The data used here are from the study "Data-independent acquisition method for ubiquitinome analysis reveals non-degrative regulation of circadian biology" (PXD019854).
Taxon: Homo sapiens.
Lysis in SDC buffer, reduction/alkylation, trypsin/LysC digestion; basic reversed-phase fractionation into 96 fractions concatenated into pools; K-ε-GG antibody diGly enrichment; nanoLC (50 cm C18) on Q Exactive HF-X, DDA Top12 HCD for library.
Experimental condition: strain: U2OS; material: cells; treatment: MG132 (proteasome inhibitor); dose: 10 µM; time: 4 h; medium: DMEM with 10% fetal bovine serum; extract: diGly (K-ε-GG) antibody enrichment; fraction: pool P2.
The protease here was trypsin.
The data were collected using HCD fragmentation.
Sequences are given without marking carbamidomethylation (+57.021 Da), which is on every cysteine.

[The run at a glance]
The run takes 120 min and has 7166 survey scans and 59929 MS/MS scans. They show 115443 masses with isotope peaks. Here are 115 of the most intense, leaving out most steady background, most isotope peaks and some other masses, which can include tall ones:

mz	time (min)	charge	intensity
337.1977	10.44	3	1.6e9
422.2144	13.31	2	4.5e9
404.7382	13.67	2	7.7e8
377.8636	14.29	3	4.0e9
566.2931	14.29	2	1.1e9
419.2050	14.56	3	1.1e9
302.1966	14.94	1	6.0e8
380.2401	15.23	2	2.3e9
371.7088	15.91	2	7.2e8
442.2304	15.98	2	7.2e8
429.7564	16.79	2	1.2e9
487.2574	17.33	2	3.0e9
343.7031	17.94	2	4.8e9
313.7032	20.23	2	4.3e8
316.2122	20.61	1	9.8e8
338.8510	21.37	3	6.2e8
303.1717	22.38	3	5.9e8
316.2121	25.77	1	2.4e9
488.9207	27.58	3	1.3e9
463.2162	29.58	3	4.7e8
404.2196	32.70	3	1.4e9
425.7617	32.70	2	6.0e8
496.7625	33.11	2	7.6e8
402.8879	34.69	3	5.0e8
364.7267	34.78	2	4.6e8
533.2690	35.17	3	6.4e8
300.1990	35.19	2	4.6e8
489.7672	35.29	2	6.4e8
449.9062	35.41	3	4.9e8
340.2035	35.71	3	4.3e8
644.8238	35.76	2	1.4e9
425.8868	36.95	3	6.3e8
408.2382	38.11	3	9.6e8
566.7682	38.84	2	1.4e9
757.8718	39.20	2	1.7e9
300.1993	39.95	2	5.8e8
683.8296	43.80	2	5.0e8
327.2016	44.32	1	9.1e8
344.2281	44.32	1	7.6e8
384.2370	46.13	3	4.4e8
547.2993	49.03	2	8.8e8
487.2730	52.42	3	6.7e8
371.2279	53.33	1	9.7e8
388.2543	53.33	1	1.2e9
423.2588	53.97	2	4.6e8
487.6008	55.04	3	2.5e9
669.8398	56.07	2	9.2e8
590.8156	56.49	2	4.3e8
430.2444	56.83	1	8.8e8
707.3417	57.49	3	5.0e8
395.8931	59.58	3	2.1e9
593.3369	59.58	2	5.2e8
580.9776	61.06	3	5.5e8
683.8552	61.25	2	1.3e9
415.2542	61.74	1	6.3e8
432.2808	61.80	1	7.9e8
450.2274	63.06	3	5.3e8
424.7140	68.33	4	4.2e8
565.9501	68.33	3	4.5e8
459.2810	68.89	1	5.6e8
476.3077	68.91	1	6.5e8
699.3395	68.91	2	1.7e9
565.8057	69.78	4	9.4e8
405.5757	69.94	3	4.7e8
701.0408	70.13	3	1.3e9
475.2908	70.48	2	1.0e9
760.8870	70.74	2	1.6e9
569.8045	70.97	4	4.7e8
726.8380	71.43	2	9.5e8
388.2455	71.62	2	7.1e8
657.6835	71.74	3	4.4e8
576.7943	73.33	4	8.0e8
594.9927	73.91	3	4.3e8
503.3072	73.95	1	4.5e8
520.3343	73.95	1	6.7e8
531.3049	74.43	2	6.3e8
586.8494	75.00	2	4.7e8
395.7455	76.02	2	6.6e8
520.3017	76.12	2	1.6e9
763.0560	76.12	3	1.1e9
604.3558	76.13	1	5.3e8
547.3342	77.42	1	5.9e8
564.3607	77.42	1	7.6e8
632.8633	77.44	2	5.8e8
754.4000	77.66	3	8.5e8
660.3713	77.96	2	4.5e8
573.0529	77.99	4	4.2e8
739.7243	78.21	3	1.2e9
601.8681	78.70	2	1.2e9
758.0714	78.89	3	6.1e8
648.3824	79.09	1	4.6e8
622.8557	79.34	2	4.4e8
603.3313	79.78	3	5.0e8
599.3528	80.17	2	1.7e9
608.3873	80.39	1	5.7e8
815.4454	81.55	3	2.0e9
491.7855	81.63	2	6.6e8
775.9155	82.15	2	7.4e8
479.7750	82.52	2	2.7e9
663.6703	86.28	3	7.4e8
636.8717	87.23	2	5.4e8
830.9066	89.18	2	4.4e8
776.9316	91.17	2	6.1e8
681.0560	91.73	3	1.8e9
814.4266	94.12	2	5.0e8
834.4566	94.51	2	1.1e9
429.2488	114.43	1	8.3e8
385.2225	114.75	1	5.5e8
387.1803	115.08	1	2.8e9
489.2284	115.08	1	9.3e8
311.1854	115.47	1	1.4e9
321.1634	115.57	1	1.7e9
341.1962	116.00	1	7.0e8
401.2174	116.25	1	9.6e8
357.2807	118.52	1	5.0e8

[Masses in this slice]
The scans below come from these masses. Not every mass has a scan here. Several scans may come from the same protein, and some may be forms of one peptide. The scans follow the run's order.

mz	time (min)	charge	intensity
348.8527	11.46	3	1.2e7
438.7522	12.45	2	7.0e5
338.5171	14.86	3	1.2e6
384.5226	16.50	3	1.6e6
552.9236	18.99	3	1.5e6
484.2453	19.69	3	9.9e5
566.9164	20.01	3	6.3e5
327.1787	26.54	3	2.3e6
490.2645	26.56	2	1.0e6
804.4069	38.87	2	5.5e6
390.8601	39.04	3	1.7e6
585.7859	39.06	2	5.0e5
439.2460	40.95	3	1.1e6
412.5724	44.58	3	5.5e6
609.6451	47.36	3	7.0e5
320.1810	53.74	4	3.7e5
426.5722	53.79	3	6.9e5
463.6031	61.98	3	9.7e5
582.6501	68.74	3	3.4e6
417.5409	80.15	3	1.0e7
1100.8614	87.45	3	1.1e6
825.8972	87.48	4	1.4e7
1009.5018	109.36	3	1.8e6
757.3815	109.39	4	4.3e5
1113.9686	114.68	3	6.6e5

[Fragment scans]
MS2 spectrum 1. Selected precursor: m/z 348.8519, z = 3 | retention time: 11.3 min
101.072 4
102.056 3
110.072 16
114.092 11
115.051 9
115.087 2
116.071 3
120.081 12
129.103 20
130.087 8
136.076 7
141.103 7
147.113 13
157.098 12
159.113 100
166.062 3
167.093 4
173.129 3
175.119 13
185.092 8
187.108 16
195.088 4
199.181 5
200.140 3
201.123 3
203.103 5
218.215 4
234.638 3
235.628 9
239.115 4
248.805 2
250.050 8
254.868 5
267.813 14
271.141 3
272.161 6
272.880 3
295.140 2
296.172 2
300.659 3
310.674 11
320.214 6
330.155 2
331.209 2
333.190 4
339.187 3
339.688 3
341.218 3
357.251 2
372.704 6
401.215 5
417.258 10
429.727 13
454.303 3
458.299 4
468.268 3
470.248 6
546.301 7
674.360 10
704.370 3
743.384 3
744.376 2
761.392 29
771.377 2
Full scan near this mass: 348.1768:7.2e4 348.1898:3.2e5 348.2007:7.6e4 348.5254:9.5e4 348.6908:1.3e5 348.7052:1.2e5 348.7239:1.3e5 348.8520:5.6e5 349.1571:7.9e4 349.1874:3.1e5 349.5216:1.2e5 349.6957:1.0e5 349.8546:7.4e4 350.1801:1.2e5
Assigned peaks: y1 +R at 175.119 | y2 +K(gg) at 417.258 | y3 +E at 546.301 | y4 +Q at 674.360 | y5 +S at 761.392 | y6++ +P at 429.727 | b2 +SV at 187.108 | y5-H2O at 743.384 | a2 at 159.113 | int(PS-CO) at 157.098 | int(PS) at 185.092 | Imm-Q at 101.072 | Imm-E at 102.056
Assignment: SVPSQEK(gg)R
Match confidence: 0.90
From: Sodium bicarbonate cotransporter 3 (SLC4A7, Q9Y6M7)

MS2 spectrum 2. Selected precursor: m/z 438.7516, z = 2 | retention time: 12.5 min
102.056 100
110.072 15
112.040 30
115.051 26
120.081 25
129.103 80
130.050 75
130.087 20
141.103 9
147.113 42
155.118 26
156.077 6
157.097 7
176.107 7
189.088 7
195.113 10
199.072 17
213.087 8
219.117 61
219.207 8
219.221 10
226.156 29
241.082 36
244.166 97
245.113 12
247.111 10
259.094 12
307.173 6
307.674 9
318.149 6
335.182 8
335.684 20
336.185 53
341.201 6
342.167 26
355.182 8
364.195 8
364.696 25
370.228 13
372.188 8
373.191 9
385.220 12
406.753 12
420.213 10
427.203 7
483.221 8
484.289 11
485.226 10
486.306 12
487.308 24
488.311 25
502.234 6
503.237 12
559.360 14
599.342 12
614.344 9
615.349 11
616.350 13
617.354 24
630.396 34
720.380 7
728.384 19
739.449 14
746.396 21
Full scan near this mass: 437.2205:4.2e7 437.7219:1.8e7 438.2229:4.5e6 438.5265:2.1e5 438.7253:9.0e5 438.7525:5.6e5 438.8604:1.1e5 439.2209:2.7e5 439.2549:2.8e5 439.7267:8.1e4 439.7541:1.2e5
Assigned peaks: y1 +K at 147.113 | y4 +AK(gg)V at 559.360 | y5 +A at 630.396 | b2 +M(ox)V at 247.111 | b3 +A at 318.149 | y1-H2O at 129.103 | y1-NH3 at 130.087 | a2 at 219.117 | precursor-CH4SO++ at 406.753
Assignment: M(ox)VAAK(gg)VK
Match confidence: 0.98
From: Cyclic AMP-dependent transcription factor ATF-4 (ATF4, P18848)

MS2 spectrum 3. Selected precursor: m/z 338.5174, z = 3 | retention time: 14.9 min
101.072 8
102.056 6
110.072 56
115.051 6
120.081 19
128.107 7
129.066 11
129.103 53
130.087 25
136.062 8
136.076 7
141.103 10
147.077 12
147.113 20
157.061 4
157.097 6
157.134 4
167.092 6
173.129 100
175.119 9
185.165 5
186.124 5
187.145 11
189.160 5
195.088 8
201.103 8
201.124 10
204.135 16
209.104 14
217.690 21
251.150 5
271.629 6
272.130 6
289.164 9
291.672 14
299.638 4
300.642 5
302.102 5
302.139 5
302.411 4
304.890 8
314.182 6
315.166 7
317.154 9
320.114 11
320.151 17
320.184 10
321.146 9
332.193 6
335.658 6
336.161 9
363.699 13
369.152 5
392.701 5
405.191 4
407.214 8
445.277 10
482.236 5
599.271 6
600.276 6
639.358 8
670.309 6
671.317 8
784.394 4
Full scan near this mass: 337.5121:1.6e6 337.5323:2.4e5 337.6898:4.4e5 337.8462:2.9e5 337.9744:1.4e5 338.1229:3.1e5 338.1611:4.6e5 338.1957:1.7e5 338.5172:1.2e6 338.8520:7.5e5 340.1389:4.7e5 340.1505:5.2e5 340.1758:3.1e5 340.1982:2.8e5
Assigned peaks: y1 +K at 147.113 | y2 +G at 204.135 | y3 +Q at 332.193 | y4 +L at 445.277 | y5++ +H at 291.672 | y6 +G at 639.358 | y6++ at 320.184 | y7++ +S at 363.699 | y8++ +S at 407.214 | b2 +SL at 201.124 | y1-H2O at 129.103 | y1-NH3 at 130.087 | y2-H2O at 186.124 | y3-H2O at 314.182 | y3-NH3 at 315.166 | a2 at 173.129 | int(GH-CO) at 167.092 | int(GH) at 195.088 | int(HL) at 251.150 | int(SSGH) at 369.152 | Imm-Q at 101.072 | Imm-H at 110.072
Assignment: SLSSGHLQGK
Match confidence: 0.90

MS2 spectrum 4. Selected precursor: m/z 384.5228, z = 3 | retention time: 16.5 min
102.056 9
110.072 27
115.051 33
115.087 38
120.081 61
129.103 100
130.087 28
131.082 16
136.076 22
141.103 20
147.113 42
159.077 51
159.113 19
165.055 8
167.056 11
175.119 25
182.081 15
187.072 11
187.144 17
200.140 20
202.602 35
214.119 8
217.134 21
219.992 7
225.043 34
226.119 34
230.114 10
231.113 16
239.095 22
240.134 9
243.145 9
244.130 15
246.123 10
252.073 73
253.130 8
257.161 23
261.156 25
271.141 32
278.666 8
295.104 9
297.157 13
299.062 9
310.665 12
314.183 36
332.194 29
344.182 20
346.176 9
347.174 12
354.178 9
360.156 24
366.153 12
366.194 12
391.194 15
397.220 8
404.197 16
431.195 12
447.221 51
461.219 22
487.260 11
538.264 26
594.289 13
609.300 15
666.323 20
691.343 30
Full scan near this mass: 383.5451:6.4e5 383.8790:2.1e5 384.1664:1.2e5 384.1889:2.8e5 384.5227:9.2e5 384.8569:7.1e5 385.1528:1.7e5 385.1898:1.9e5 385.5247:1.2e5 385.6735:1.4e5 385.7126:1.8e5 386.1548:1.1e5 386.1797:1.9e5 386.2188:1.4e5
Assigned peaks: y1 +K at 147.113 | y2 +N at 261.156 | y2++ at 131.082 | y3 +A at 332.194 | y4 +D at 447.221 | y5 +F at 594.289 | y6 +P at 691.343 | y6++ at 346.176 | b2 +AK(gg) at 314.183 | b3 +M(ox) at 461.219 | b3++ at 231.113 | y1-H2O at 129.103 | y1-NH3 at 130.087 | y2-H2O at 243.145 | y2-NH3 at 244.130 | b2-NH3 at 297.157 | b3-CH4SO at 397.220 | int(PFD) at 360.156 | int(PFDA) at 431.195 | Imm-F at 120.081
Assignment: AK(gg)M(ox)PFDANK
Match confidence: 0.99
From: Beta-catenin-like protein 1 (CTNNBL1, Q8WYA6)

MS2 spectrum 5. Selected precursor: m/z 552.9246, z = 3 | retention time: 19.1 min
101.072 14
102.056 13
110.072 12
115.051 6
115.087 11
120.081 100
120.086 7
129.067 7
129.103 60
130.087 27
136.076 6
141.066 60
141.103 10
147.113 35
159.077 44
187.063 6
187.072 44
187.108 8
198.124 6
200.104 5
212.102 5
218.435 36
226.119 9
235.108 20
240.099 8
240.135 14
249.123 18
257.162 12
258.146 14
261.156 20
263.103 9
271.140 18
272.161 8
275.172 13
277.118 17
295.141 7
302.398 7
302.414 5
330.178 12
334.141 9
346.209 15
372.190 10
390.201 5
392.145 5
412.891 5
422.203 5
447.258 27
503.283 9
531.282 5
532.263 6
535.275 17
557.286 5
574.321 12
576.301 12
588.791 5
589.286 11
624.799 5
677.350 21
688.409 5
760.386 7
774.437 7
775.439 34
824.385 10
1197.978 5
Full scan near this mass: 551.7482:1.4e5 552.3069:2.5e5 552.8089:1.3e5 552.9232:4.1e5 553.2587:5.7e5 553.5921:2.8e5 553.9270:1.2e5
Assigned peaks: y1 +K at 147.113 | y2 +Q at 275.172 | y3 +A at 346.209 | y4 +T at 447.258 | y5 +E at 576.301 | y6 +T at 677.350 | y7 +M(ox) at 824.385 | b2 +AD at 187.072 | b3 +F at 334.141 | y1-H2O at 129.103 | y1-NH3 at 130.087 | y2-H2O at 257.162 | y2-NH3 at 258.146 | y7-CH4SO at 760.386 | y9-H2O++ at 588.791 | y9-NH3++ at 589.286 | a2 at 159.077 | int(DFE) at 392.145 | Imm-Q at 101.072 | Imm-E at 102.056 | Imm-F at 120.081
Assignment: ADFEQK(gg)M(ox)TETAQK
Match confidence: 0.99
From: F-BAR domain only protein 2 (FCHO2, Q0JRZ9)

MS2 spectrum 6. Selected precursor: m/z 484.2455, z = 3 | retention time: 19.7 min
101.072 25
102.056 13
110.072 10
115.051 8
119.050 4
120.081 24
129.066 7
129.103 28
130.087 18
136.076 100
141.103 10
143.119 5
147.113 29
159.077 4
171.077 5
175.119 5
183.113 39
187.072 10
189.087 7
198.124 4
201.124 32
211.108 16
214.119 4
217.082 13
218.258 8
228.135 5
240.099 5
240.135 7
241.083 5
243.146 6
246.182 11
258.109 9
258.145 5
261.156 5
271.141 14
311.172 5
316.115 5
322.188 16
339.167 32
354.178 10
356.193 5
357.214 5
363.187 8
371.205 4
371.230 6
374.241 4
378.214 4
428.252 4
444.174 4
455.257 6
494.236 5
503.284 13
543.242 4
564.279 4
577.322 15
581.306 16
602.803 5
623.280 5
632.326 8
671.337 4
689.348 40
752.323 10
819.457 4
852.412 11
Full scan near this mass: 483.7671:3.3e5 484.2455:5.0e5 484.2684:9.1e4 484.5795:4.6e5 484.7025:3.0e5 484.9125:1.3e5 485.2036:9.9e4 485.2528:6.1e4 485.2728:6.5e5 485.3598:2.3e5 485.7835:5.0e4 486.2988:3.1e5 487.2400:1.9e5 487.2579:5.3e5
Assigned peaks: y1 +K at 147.113 | y2 +V at 246.182 | y3 +Q at 374.241 | y4 +E at 503.284 | y5 +E at 632.326 | y6 +G at 689.348 | y7 +Y at 852.412 | y1-H2O at 129.103 | y1-NH3 at 130.087 | y3-NH3 at 357.214 | y6-H2O at 671.337 | y9-H2O++ at 602.803 | b2-H2O at 211.108 | b3-H2O at 339.167 | b4-H2O at 581.306 | a1 at 102.056 | a2 at 201.124 | int(GE-CO) at 159.077 | int(GE) at 187.072 | int(VQ) at 228.135 | int(EQ-H2O) at 240.099 | int(EQ) at 258.109 | int(GEE) at 316.115 | int(QK(gg)) at 371.205 | int(GEEQ) at 444.174 | Imm-Q at 101.072 | Imm-Y at 136.076
Assignment: EVQK(gg)YGEEQVK
Match confidence: 0.98
From: F-BAR domain only protein 2 (FCHO2, Q0JRZ9)

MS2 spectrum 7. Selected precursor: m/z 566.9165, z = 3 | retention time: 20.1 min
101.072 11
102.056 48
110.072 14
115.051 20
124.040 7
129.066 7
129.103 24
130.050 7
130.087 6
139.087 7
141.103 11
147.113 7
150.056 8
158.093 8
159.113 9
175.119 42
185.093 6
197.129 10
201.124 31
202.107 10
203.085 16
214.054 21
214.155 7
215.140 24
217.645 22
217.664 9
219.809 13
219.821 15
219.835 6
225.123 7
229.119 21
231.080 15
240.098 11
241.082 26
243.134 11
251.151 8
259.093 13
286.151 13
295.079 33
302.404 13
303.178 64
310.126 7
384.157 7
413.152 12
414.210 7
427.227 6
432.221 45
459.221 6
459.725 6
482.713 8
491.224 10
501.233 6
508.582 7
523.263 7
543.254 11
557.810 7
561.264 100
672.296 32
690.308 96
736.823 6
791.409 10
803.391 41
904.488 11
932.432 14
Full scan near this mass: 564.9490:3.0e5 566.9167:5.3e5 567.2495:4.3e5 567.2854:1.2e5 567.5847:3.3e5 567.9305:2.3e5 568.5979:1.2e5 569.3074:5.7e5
Assigned peaks: y1 +R at 175.119 | y2 +Q at 303.178 | y3 +E at 432.221 | y4 +E at 561.264 | y5 +E at 690.308 | y6 +L at 803.391 | y7 +E at 932.432 | b2 +M(ox)M(ox) at 295.079 | b5++ +TK(gg)E at 384.157 | y1-NH3 at 158.093 | y2-NH3 at 286.151 | y3-H2O at 414.210 | y4-H2O at 543.254 | y5-H2O at 672.296 | b2-CH4SO at 231.080 | int(EL-CO) at 215.140 | int(EL-H2O) at 225.123 | int(EE-H2O) at 241.082 | int(EL) at 243.134 | int(EE) at 259.093 | int(K(gg)EE) at 501.233 | Imm-Q at 101.072 | Imm-E at 102.056
Assignment: M(ox)M(ox)TK(gg)EELEEEQR
Match confidence: 0.99
From: Matrix-remodeling-associated protein 7 (MXRA7, P84157)

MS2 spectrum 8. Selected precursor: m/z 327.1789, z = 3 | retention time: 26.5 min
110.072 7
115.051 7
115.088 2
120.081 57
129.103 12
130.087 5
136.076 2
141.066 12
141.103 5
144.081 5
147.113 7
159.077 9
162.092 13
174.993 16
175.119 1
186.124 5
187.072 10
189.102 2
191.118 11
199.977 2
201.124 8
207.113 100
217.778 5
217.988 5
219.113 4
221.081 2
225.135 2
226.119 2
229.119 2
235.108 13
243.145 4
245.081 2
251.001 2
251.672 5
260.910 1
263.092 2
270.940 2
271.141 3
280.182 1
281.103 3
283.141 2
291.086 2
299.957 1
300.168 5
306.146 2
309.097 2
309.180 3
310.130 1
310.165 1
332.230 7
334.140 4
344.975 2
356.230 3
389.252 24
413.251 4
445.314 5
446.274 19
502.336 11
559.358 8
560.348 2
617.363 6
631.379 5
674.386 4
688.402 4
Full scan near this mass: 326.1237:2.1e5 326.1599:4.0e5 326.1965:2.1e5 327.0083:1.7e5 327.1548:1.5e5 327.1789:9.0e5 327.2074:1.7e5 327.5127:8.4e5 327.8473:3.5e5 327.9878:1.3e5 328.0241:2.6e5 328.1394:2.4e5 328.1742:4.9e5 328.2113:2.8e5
Assigned peaks: y1 +K at 147.113 | y2 +K(gg) at 389.252 | y3 +G at 446.274 | y4 +I at 559.358 | y4++ at 280.182 | y5 +D at 674.386 | b2 +SF at 235.108 | b3 +A at 306.146 | y1-H2O at 129.103 | y1-NH3 at 130.087 | a2 at 207.113 | int(AD-CO) at 159.077 | int(AD) at 187.072 | int(FA-CO) at 191.118 | int(DI-CO) at 201.124 | int(FA) at 219.113 | int(DI) at 229.119 | int(GK(gg)) at 300.168 | int(FAD) at 334.140 | int(IGK(gg)) at 413.251 | Imm-F at 120.081
Assignment: SFADIGK(gg)K
Match confidence: 0.99
From: Sodium bicarbonate cotransporter 3 (SLC4A7, Q9Y6M7) (or a close relative)

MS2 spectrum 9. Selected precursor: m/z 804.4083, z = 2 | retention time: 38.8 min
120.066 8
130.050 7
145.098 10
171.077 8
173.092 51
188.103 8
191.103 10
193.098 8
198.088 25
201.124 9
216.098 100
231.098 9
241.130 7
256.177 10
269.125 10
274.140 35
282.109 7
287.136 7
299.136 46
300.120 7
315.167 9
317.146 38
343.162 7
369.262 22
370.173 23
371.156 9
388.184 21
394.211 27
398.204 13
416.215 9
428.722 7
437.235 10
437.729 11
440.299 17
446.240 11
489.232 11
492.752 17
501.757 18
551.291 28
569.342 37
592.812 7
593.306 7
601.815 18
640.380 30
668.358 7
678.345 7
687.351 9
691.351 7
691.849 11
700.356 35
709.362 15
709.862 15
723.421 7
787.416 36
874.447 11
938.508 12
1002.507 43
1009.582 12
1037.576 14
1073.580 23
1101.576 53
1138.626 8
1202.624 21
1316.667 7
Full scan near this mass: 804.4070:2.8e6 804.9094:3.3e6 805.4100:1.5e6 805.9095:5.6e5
Assigned peaks: -
Assignment: none found

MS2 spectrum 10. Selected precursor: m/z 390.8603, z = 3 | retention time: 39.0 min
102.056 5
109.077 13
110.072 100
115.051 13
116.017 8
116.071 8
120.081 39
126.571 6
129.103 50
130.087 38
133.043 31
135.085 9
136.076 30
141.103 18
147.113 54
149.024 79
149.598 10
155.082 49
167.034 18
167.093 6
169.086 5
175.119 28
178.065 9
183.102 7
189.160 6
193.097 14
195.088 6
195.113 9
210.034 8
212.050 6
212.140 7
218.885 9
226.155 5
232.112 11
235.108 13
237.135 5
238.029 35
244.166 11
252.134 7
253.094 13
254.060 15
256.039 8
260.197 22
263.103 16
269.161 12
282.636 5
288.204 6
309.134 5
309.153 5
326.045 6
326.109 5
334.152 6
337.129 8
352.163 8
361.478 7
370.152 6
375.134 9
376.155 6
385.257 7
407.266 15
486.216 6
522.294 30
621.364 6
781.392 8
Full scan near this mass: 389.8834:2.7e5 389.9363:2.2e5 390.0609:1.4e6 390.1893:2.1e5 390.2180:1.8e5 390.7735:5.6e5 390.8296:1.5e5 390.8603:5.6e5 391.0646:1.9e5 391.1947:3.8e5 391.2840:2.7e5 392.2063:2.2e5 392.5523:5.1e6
Assigned peaks: y1 +K at 147.113 | y2 +L at 260.197 | y3 +F at 407.266 | y4 +D at 522.294 | y5 +V at 621.364 | y6 +C at 781.392 | y1-H2O at 129.103 | y1-NH3 at 130.087 | b3-CH4SO at 486.216 | int(CVD) at 375.134 | Imm-F at 120.081 | Imm-C(cam) at 133.043
Assignment: K(gg)M(ox)CVDFLK
Match confidence: 0.95
From: Kelch-like protein 7 (KLHL7, Q8IXQ5)

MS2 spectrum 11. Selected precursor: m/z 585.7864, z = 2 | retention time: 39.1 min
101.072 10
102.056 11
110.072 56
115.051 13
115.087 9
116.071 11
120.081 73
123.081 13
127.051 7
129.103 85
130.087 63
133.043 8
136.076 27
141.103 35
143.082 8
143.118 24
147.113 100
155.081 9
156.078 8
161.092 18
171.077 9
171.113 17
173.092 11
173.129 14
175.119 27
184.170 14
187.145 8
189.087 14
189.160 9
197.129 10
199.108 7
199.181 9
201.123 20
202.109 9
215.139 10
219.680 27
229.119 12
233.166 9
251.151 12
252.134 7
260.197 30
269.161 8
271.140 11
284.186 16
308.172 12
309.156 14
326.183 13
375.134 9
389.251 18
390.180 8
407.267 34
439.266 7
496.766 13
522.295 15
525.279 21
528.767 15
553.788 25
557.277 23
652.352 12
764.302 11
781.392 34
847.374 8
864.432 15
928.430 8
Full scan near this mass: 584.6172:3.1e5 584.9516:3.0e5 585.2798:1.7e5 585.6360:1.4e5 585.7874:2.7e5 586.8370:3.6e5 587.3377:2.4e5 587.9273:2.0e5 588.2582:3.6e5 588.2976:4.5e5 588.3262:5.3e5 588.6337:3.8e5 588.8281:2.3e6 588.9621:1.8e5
The same neutral mass as scan 10, in a different charge state and at about the same time. Shared peaks include that scan's y1, y2, y3, y4 and y6.
Assigned peaks: y1 +K at 147.113 | y2 +L at 260.197 | y3 +F at 407.267 | y4 +D at 522.295 | y6 +CV at 781.392 | y7 +M(ox) at 928.430 | b2 +K(gg)M(ox) at 390.180 | b5 +CVD at 764.302 | y1-H2O at 129.103 | y1-NH3 at 130.087 | y7-CH4SO at 864.432 | b2-CH4SO at 326.183 | b6-CH4SO at 847.374 | precursor-CH4SO++ at 553.788 | int(CVD) at 375.134 | Imm-F at 120.081 | Imm-C(cam) at 133.043
Assignment: K(gg)M(ox)CVDFLK
Match confidence: 0.90
From: Kelch-like protein 7 (KLHL7, Q8IXQ5)

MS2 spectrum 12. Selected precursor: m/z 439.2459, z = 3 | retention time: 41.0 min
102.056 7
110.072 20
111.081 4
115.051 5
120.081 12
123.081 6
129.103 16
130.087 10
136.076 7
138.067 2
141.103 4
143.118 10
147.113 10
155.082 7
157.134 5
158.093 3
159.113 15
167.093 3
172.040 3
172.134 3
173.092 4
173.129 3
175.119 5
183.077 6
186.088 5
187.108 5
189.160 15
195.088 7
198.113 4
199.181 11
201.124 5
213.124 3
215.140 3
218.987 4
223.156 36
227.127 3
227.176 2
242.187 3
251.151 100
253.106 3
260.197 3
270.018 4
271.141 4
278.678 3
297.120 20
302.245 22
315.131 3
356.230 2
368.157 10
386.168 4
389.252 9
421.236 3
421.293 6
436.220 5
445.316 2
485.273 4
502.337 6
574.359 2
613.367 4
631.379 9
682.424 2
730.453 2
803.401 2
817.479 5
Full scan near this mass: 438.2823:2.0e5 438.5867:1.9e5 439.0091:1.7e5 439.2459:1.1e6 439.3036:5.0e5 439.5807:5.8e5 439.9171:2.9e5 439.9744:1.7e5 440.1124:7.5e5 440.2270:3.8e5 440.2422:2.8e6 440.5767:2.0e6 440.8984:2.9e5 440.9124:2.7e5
Assigned peaks: y1 +K at 147.113 | y2 +K(gg) at 389.252 | y3 +L at 502.337 | y4 +E at 631.379 | y5 +V at 730.453 | y6 +S at 817.479 | b3 +EAN at 315.131 | b4 +A at 386.168 | y1-H2O at 129.103 | y1-NH3 at 130.087 | y4-H2O at 613.367 | b2-H2O at 183.077 | b3-H2O at 297.120 | b4-H2O at 368.157 | a1 at 102.056 | a2 at 173.092 | int(ELK(gg)) at 485.273
Assignment: EANAISVELK(gg)K
Match confidence: 0.99
From: Kinesin-like protein KIF1B (KIF1B, O60333) (or a close relative)

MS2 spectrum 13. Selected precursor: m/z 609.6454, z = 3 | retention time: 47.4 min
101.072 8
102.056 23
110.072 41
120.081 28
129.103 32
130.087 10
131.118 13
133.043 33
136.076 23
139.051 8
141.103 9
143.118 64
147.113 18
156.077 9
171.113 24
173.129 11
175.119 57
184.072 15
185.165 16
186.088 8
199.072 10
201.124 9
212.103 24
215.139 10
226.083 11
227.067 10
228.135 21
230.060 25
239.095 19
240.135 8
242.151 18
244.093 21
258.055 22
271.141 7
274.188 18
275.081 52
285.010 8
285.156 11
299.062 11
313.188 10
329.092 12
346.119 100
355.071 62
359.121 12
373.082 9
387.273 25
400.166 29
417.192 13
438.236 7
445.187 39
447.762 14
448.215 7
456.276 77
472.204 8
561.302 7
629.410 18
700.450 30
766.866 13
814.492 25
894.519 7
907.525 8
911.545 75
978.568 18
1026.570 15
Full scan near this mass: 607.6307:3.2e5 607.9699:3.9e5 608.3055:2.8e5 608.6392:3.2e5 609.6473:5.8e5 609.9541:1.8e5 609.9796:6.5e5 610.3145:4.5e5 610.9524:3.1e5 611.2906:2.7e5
Assigned peaks: y1 +R at 175.119 | y2 +V at 274.188 | y3 +L at 387.273 | y4 +K(gg) at 629.410 | y5 +A at 700.450 | y6 +N at 814.492 | y7 +P at 911.545 | y7++ at 456.276 | y8 +D at 1026.570 | b2 +CN at 275.081 | b3 +A at 346.119 | b4 +V at 445.187 | y7-NH3 at 894.519 | y7-NH3++ at 447.762 | b2-NH3 at 258.055 | b3-NH3 at 329.092 | a1 at 133.043 | a4 at 417.192 | int(AV-CO) at 143.118 | int(AV) at 171.113 | int(NA) at 186.088 | int(PN) at 212.103 | int(NE-H2O) at 226.083 | int(IN) at 228.135 | int(NE) at 244.093 | int(NAV) at 285.156 | int(NED) at 359.121 | int(INED) at 472.204 | Imm-E at 102.056
Assignment: CNAVINEDPNAK(gg)LVR
Match confidence: 0.99
From: Kinesin-like protein KIF1B (KIF1B, O60333)

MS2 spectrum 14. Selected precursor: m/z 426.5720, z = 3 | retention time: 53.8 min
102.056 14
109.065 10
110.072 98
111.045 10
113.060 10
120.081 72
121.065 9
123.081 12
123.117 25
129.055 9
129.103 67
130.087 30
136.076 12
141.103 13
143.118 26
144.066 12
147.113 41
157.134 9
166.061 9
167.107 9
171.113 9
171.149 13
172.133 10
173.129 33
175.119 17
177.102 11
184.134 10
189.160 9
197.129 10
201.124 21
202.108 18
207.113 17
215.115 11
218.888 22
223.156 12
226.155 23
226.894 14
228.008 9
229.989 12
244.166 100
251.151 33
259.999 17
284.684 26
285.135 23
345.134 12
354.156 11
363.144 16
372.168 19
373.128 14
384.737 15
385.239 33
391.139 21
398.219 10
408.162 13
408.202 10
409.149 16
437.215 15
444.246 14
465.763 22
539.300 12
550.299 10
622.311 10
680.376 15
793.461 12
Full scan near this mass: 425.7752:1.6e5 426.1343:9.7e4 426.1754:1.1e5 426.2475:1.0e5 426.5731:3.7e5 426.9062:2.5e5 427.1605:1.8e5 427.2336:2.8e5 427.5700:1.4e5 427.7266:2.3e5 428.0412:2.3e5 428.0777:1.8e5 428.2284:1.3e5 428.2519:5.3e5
Assigned peaks: y1 +K at 147.113 | y2 +P at 244.166 | y4 +AE at 444.246 | y6 +HV at 680.376 | y7 +L at 793.461 | y8++ +H at 465.763 | y9++ +F at 539.300 | b2 +LS at 201.124 | y1-H2O at 129.103 | y1-NH3 at 130.087 | y2-H2O at 226.155 | a2 at 173.129 | int(SFH-H2O) at 354.156 | int(SFH) at 372.168 | int(FHL) at 398.219 | int(HVAE) at 437.215 | Imm-E at 102.056 | Imm-H at 110.072 | Imm-F at 120.081
Assignment: LSFHLHVAEPK
Match confidence: 0.99
From: Isoform 5 of Obscurin (OBSCN, Q5VST9-6) (or a close relative)

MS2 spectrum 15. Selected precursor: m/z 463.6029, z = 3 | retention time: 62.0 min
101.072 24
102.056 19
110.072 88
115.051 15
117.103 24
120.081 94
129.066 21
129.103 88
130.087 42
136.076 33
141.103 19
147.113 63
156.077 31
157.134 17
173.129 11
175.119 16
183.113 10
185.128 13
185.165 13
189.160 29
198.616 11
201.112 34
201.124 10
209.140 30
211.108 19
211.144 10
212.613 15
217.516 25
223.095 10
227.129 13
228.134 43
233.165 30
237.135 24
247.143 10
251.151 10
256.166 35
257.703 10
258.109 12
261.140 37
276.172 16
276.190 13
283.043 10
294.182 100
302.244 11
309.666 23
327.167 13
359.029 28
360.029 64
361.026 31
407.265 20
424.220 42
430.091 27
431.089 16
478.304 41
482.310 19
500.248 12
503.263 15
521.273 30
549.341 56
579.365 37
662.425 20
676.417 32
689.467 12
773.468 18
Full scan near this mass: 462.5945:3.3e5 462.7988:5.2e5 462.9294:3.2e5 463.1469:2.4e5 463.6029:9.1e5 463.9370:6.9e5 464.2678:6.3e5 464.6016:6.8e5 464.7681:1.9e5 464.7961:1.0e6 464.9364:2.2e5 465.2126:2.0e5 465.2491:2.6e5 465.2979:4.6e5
Assigned peaks: y1 +K at 147.113 | y2 +F at 294.182 | y3 +I at 407.265 | y4 +A at 478.304 | y5 +A at 549.341 | y6 +L at 662.425 | b2 +VQ at 228.134 | y1-H2O at 129.103 | y1-NH3 at 130.087 | y2-H2O at 276.172 | b2-NH3 at 211.108 | b3-NH3++ at 227.129 | int(LAA) at 256.166 | int(QK(gg)E) at 500.248 | Imm-Q at 101.072 | Imm-E at 102.056 | Imm-F at 120.081
Assignment: VQK(gg)EQLAAIFK
Match confidence: 0.99
From: Matrix-remodeling-associated protein 7 (MXRA7, P84157)
Likely interfering peptide: TPAGPPPPPPPPLR [z=3] - y1 at 175.119 | b4 at 327.167 | b5 at 424.220 | y4 at 482.310 | b6 at 521.273 | y5 at 579.365 | y6 at 676.417 | y7 at 773.468

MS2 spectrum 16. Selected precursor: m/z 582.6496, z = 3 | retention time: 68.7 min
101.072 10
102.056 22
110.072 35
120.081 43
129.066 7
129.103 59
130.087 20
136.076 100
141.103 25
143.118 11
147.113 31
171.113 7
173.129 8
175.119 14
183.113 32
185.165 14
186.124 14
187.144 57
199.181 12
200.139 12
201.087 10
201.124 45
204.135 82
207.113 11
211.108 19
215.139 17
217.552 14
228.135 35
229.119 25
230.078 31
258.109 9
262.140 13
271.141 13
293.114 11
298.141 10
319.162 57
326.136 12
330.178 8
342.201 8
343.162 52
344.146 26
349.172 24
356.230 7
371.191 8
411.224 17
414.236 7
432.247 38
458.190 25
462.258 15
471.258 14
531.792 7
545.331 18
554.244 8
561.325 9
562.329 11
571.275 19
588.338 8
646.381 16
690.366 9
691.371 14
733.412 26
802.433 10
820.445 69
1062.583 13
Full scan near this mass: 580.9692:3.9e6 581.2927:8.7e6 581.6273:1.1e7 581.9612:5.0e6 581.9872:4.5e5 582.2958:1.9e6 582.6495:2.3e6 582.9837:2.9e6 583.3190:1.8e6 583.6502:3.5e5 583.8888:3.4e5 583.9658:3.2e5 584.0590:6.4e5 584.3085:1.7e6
Assigned peaks: y1 +K at 147.113 | y2 +G at 204.135 | y3 +D at 319.162 | y4 +L at 432.247 | y5 +L at 545.331 | y6 +T at 646.381 | y7 +S at 733.412 | y8 +S at 820.445 | y9 +K(gg) at 1062.583 | y9++ at 531.792 | y10++ +L at 588.338 | b2 +IN at 228.135 | b3 +D at 343.162 | b5 +LD at 571.275 | y1-H2O at 129.103 | y1-NH3 at 130.087 | y2-H2O at 186.124 | y4-H2O at 414.236 | y8-H2O at 802.433 | b2-NH3 at 211.108 | b3-NH3 at 326.136 | b5-NH3 at 554.244 | a2 at 200.139 | int(LDL) at 342.201 | int(DLD) at 344.146 | int(NDLD) at 458.190 | int(DLK(gg)) at 471.258
Assignment: INDLDLK(gg)SSTLLDGK
Match confidence: 0.99
From: Kinesin-like protein KIF1B (KIF1B, O60333)

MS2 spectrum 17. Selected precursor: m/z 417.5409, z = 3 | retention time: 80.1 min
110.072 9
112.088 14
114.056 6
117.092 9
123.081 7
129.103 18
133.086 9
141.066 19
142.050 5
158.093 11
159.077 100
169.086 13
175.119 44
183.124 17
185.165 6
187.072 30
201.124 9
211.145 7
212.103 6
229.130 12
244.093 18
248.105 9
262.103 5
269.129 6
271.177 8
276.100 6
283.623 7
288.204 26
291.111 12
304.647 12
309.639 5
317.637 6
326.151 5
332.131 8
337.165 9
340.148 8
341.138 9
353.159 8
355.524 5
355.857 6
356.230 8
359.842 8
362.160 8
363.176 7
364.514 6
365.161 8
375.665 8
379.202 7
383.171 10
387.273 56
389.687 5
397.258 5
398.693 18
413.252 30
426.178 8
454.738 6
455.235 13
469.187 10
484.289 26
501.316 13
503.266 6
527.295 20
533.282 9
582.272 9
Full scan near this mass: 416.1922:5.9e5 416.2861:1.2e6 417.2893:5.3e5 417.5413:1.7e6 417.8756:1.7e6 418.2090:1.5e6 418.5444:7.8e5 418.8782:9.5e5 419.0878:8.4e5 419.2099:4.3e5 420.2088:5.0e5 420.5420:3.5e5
Assigned peaks: -
Assignment: unknown

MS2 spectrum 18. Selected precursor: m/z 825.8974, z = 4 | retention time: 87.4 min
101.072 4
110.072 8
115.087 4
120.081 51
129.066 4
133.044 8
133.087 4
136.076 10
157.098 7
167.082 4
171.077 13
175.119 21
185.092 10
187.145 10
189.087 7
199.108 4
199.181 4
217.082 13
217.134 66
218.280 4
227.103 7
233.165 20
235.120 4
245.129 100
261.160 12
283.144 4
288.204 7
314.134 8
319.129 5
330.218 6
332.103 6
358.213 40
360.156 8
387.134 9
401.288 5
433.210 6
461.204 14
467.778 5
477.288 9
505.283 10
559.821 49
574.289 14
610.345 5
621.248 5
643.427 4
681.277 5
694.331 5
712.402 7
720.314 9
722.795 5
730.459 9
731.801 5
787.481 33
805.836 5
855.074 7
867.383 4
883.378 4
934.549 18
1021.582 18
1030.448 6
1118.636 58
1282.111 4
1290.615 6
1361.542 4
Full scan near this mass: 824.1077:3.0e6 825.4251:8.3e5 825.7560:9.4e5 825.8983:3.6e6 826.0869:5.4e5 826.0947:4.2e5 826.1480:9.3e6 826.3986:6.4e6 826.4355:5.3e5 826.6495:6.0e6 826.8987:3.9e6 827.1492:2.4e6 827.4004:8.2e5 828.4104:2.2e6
Assigned peaks: y1 +R at 175.119 | y2 +I at 288.204 | y3 +I at 401.288 | y4 +K(gg) at 643.427 | y5 +S at 730.459 | y6 +G at 787.481 | y7 +F at 934.549 | y7++ at 467.778 | y8 +S at 1021.582 | y9 +P at 1118.636 | y9++ at 559.821 | y10++ +T at 610.345 | y21++ at 1290.615 | b2 +TD at 217.082 | b3 +P at 314.134 | b4 +F at 461.204 | b5 +I at 574.289 | y21-NH3++ at 1282.111 | a2 at 189.087 | a4 at 433.210 | int(PS-CO) at 157.098 | int(PS-H2O) at 167.082 | int(PS) at 185.092 | int(TP) at 199.108 | int(PF-CO) at 217.134 | int(PE) at 227.103 | int(FI-CO) at 233.165 | int(PH) at 235.120 | int(PF) at 245.129 | int(FI) at 261.160 | int(CGN) at 332.103 | int(PFI) at 358.213 | int(DPF) at 360.156 | int(PEC) at 387.134 | int(PFIF) at 505.283 | int(PECPH) at 621.248 | int(PECPHV) at 720.314 | Imm-H at 110.072 | Imm-F at 120.081 | Imm-C(cam) at 133.044 | Imm-Y at 136.076
Assignment: TDPFIFPECPHVYFCGNTPSFGSK(gg)IIR
Match confidence: 0.99
From: DNA polymerase delta subunit 2 (POLD2, P49005)

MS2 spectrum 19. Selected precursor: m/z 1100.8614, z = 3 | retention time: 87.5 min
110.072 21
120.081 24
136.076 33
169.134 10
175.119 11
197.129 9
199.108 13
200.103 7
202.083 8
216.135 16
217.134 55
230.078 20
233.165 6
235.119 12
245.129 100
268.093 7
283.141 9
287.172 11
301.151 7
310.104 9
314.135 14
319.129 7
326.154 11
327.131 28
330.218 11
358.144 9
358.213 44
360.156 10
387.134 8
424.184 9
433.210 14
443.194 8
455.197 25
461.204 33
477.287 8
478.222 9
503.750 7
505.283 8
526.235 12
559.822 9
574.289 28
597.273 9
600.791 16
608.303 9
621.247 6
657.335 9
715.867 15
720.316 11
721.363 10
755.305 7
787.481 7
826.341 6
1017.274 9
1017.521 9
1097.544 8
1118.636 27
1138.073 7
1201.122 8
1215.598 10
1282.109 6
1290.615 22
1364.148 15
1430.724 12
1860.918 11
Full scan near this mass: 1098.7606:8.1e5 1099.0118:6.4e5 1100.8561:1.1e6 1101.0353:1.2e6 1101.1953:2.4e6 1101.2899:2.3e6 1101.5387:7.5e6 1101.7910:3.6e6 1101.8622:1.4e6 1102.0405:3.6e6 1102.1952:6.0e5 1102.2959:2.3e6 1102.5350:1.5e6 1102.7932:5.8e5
The same neutral mass as scan 18, in a different charge state and at about the same time. The peaks in common include scan 18's b3, b4, b5, y1, y6, y9, y9++ and y21++.
Assigned peaks: y1 +R at 175.119 | y6 at 787.481 | y9 +PSF at 1118.636 | y9++ at 559.822 | y15 at 1860.918 | y18++ +PHV at 1097.544 | y21++ +PEC at 1290.615 | y22++ +F at 1364.148 | b3 +TDP at 314.135 | b4 +F at 461.204 | b5 +I at 574.289 | b6 +F at 721.363 | y21-NH3++ at 1282.109 | b4-H2O at 443.194 | a4 at 433.210 | int(PFI) at 358.213 | int(DPF) at 360.156 | int(PEC) at 387.134 | int(PFIF) at 505.283 | int(PECPH) at 621.247 | int(PECPHV) at 720.316 | Imm-H at 110.072 | Imm-F at 120.081 | Imm-Y at 136.076
Assignment: TDPFIFPECPHVYFCGNTPSFGSK(gg)IIR
Match confidence: 0.90
From: DNA polymerase delta subunit 2 (POLD2, P49005)

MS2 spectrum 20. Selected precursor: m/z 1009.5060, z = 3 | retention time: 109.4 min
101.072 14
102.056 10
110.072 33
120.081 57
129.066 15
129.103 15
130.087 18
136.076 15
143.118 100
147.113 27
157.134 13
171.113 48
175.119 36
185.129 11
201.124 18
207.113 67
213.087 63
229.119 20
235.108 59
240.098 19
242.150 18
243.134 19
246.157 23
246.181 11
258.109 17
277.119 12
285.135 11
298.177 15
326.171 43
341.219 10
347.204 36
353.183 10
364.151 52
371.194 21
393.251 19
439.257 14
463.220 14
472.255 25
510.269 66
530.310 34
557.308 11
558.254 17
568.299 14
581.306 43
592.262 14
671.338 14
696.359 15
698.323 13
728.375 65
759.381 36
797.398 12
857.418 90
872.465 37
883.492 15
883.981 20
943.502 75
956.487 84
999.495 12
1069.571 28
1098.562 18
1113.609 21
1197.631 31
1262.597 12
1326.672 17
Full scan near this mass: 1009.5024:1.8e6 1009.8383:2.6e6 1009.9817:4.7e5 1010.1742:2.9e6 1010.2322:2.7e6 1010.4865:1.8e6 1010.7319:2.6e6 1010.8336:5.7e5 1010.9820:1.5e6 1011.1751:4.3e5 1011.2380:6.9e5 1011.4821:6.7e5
Assigned peaks: y1 +R at 175.119 | y2 +A at 246.157 | y3 +T at 347.204 | y4 +Y at 510.269 | y5 +A at 581.306 | y6 +F at 728.375 | y7 +E at 857.418 | y8 +V at 956.487 | y9 +L at 1069.571 | y10 +Q at 1197.631 | y11 +E at 1326.672 | b2 +SF at 235.108 | b3 +E at 364.151 | b4 +V at 463.220 | b5 +E at 592.262 | b10 at 1262.597 | a2 at 207.113 | int(EV-CO) at 201.124 | int(PD) at 213.087 | int(EV) at 229.119 | int(EQ-H2O) at 240.098 | int(QL) at 242.150 | int(EL) at 243.134 | int(EQ) at 258.109 | int(FE) at 277.119 | int(PDI) at 326.171 | int(QLV) at 341.219 | int(IEQ-H2O) at 353.183 | int(IEQ) at 371.194 | int(PDII) at 439.257 | int(K(gg)DAE) at 558.254 | int(PDIIE) at 568.299 | int(PDIIEQ) at 696.359 | Imm-Q at 101.072 | Imm-E at 102.056 | Imm-F at 120.081 | Imm-Y at 136.076
Assignment: SFEVELK(gg)DAEPDIIEQLVEFAYTAR
Match confidence: 0.99
From: Kelch-like protein 7 (KLHL7, Q8IXQ5)

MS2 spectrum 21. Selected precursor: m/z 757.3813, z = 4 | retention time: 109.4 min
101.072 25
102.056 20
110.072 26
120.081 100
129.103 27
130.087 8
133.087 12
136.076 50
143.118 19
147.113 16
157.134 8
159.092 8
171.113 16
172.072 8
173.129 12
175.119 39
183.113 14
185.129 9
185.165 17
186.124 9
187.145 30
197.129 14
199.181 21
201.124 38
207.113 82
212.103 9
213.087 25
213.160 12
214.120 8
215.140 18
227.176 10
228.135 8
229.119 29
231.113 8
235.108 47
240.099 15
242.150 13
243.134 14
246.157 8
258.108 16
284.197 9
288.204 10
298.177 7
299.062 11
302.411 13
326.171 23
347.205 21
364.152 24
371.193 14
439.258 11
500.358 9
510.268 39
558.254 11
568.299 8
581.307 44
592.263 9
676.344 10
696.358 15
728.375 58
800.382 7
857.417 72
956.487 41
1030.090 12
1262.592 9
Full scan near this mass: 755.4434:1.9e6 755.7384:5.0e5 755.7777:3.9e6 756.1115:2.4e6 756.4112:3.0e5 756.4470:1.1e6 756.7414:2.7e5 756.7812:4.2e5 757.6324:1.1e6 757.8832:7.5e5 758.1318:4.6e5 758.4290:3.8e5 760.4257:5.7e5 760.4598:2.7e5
Same neutral mass as scan 20, at another charge and at about the same time. Shared peaks include scan 20's y1, y2, y3, y4, y5, y6, y7 and y8.
Assigned peaks: y1 +R at 175.119 | y2 +A at 246.157 | y3 +T at 347.205 | y4 +Y at 510.268 | y5 +A at 581.307 | y6 +F at 728.375 | y7 +E at 857.417 | y8 +V at 956.487 | b2 +SF at 235.108 | b3 +E at 364.152 | b5 +VE at 592.263 | b10 at 1262.592 | a2 at 207.113 | int(LV-CO) at 185.165 | int(II-CO) at 199.181 | int(EV-CO) at 201.124 | int(PD) at 213.087 | int(LV) at 213.160 | int(EL-CO) at 215.140 | int(II) at 227.176 | int(EV) at 229.119 | int(EQ-H2O) at 240.099 | int(QL) at 242.150 | int(EL) at 243.134 | int(EQ) at 258.108 | int(PDI) at 326.171 | int(IEQ) at 371.193 | int(PDII) at 439.258 | int(K(gg)DAE) at 558.254 | int(PDIIE) at 568.299 | int(PDIIEQ) at 696.358 | Imm-Q at 101.072 | Imm-E at 102.056 | Imm-F at 120.081 | Imm-Y at 136.076
Assignment: SFEVELK(gg)DAEPDIIEQLVEFAYTAR
Match confidence: 0.99
From: Kelch-like protein 7 (KLHL7, Q8IXQ5)

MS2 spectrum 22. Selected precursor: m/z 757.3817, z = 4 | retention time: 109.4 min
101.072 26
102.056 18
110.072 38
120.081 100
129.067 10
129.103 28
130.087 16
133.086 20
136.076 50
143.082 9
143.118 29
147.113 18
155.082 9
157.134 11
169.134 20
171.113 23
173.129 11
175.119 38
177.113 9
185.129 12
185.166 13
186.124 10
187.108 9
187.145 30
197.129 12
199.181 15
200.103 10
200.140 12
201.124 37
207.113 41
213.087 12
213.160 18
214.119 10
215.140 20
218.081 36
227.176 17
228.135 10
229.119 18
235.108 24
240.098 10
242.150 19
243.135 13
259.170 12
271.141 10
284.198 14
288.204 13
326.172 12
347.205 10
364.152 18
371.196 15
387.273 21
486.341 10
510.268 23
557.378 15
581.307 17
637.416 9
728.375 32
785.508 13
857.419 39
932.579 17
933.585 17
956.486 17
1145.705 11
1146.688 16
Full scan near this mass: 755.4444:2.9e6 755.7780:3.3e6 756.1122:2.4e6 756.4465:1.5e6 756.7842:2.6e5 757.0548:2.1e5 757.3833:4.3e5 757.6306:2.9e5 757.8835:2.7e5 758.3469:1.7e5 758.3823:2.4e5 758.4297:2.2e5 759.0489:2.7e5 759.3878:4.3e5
Same neutral mass as scan 20, at another charge and at about the same time. Recurring here: that scan's b3, y1, y3, y4, y5, y6, y7 and y8.
Assigned peaks: y1 +R at 175.119 | y3 +TA at 347.205 | y4 +Y at 510.268 | y5 +A at 581.307 | y6 +F at 728.375 | y7 +E at 857.419 | y8 +V at 956.486 | b2 +SF at 235.108 | b3 +E at 364.152 | a2 at 207.113 | int(PDI) at 326.172 | int(IEQ) at 371.196 | Imm-Q at 101.072 | Imm-E at 102.056 | Imm-F at 120.081 | Imm-Y at 136.076
Assignment: SFEVELK(gg)DAEPDIIEQLVEFAYTAR
Match confidence: 0.90
From: Kelch-like protein 7 (KLHL7, Q8IXQ5)

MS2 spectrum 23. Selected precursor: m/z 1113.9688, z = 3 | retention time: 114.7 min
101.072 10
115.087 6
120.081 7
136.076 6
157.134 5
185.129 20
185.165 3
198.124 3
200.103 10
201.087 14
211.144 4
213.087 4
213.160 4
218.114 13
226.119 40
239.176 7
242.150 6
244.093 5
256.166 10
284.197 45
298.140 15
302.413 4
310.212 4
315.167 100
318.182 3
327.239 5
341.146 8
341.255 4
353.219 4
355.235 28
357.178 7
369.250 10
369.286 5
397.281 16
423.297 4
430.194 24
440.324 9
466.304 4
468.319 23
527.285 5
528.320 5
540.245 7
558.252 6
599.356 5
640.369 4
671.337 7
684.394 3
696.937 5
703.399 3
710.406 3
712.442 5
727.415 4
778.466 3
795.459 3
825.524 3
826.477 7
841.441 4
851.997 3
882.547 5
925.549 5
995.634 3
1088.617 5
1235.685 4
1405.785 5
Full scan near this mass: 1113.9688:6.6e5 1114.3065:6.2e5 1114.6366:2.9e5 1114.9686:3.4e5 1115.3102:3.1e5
Assigned peaks: y2 +QA at 218.114 | y3 +P at 315.167 | y4 +D at 430.194 | y5 +Q at 558.252 | y6 +L at 671.337 | y8 +GL at 841.441 | b2 +AL at 185.129 | b3 +V at 284.197 | b4 +I at 397.281 | b5 +A at 468.319 | b8 +PLF at 825.524 | b9 +G at 882.547 | b10 +I at 995.634 | y2-H2O at 200.103 | y2-NH3 at 201.087 | y3-NH3 at 298.140 | y5-H2O at 540.245 | a2 at 157.134 | a4 at 369.286 | a5 at 440.324 | int(LV-CO) at 185.165 | int(PQ-CO) at 198.124 | int(PL) at 211.144 | int(DP) at 213.087 | int(LV) at 213.160 | int(PQ) at 226.119 | int(LQ) at 242.150 | int(QD) at 244.093 | int(LFG) at 318.182 | int(QDP) at 341.146 | int(LLQ) at 355.235 | int(LQD) at 357.178 | int(PLFGI) at 528.320 | int(PLFGIA) at 599.356 | Imm-Q at 101.072 | Imm-F at 120.081 | Imm-Y at 136.076
Assignment: ALVIAPLFGIAQVVYFLGIAESLLGLLQDPQA
Match confidence: 0.90
From: Mitochondrial glutamate carrier 1 (SLC25A22, Q9H936)

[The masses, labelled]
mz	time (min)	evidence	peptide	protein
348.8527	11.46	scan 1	SVPSQEK(gg)R	SLC4A7
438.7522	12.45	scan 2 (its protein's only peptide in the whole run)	M(ox)VAAK(gg)VK	ATF4 (rests on one peptide)
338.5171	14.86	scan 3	SLSSGHLQGK	-
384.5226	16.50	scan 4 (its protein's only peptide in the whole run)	AK(gg)M(ox)PFDANK	CTNNBL1 (rests on one peptide)
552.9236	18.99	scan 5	ADFEQK(gg)M(ox)TETAQK	FCHO2
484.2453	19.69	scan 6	EVQK(gg)YGEEQVK	FCHO2
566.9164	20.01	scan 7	M(ox)M(ox)TK(gg)EELEEEQR	MXRA7
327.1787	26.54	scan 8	SFADIGK(gg)K	SLC4A7 (or a close relative)
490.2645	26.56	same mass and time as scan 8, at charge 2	SFADIGK(gg)K	SLC4A7 (or a close relative)
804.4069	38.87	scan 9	not assigned	-
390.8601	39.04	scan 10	K(gg)M(ox)CVDFLK	KLHL7
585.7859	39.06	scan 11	K(gg)M(ox)CVDFLK	KLHL7
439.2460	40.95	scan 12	EANAISVELK(gg)K	KIF1B (or a close relative)
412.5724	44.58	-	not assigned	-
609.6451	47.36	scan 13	CNAVINEDPNAK(gg)LVR	KIF1B
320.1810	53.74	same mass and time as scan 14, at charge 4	LSFHLHVAEPK	OBSCN (or a close relative)
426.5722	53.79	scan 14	LSFHLHVAEPK	OBSCN (or a close relative)
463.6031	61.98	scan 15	VQK(gg)EQLAAIFK	MXRA7
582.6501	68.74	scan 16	INDLDLK(gg)SSTLLDGK	KIF1B
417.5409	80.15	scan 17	not assigned	-
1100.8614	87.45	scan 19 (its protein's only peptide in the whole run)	TDPFIFPECPHVYFCGNTPSFGSK(gg)IIR	POLD2 (rests on one peptide)
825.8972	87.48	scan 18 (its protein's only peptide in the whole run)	TDPFIFPECPHVYFCGNTPSFGSK(gg)IIR	POLD2 (rests on one peptide)
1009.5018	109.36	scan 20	SFEVELK(gg)DAEPDIIEQLVEFAYTAR	KLHL7
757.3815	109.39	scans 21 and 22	SFEVELK(gg)DAEPDIIEQLVEFAYTAR	KLHL7
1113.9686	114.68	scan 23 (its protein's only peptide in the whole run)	ALVIAPLFGIAQVVYFLGIAESLLGLLQDPQA	SLC25A22 (rests on one peptide)

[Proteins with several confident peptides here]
- Scans 1 and 8: 2 peptides of Sodium bicarbonate cotransporter 3 (SLC4A7, Q9Y6M7). These scans cover residues 233-240 and 540-547 of its 1214 residues. 1 of the peptides could also come from a close relative.
- Scans 5 and 6: 2 peptides of F-BAR domain only protein 2 (FCHO2, Q0JRZ9). These scans cover residues 100-110 and 189-201 of its 810 residues.
- Scans 7 and 15: 2 peptides of Matrix-remodeling-associated protein 7 (MXRA7, P84157). These scans cover residues 156-178 of its 204 residues.
- Scans 10, 11, 20, 21 and 22: 2 peptides of Kelch-like protein 7 (KLHL7, Q8IXQ5). These scans cover residues 82-106 and 131-138 of its 586 residues.
- Scans 12, 13 and 16: 3 peptides of Kinesin-like protein KIF1B (KIF1B, O60333). These scans cover residues 356-370, 775-785 and 1083-1097 of its 1816 residues. 1 of the peptides could also come from a close relative.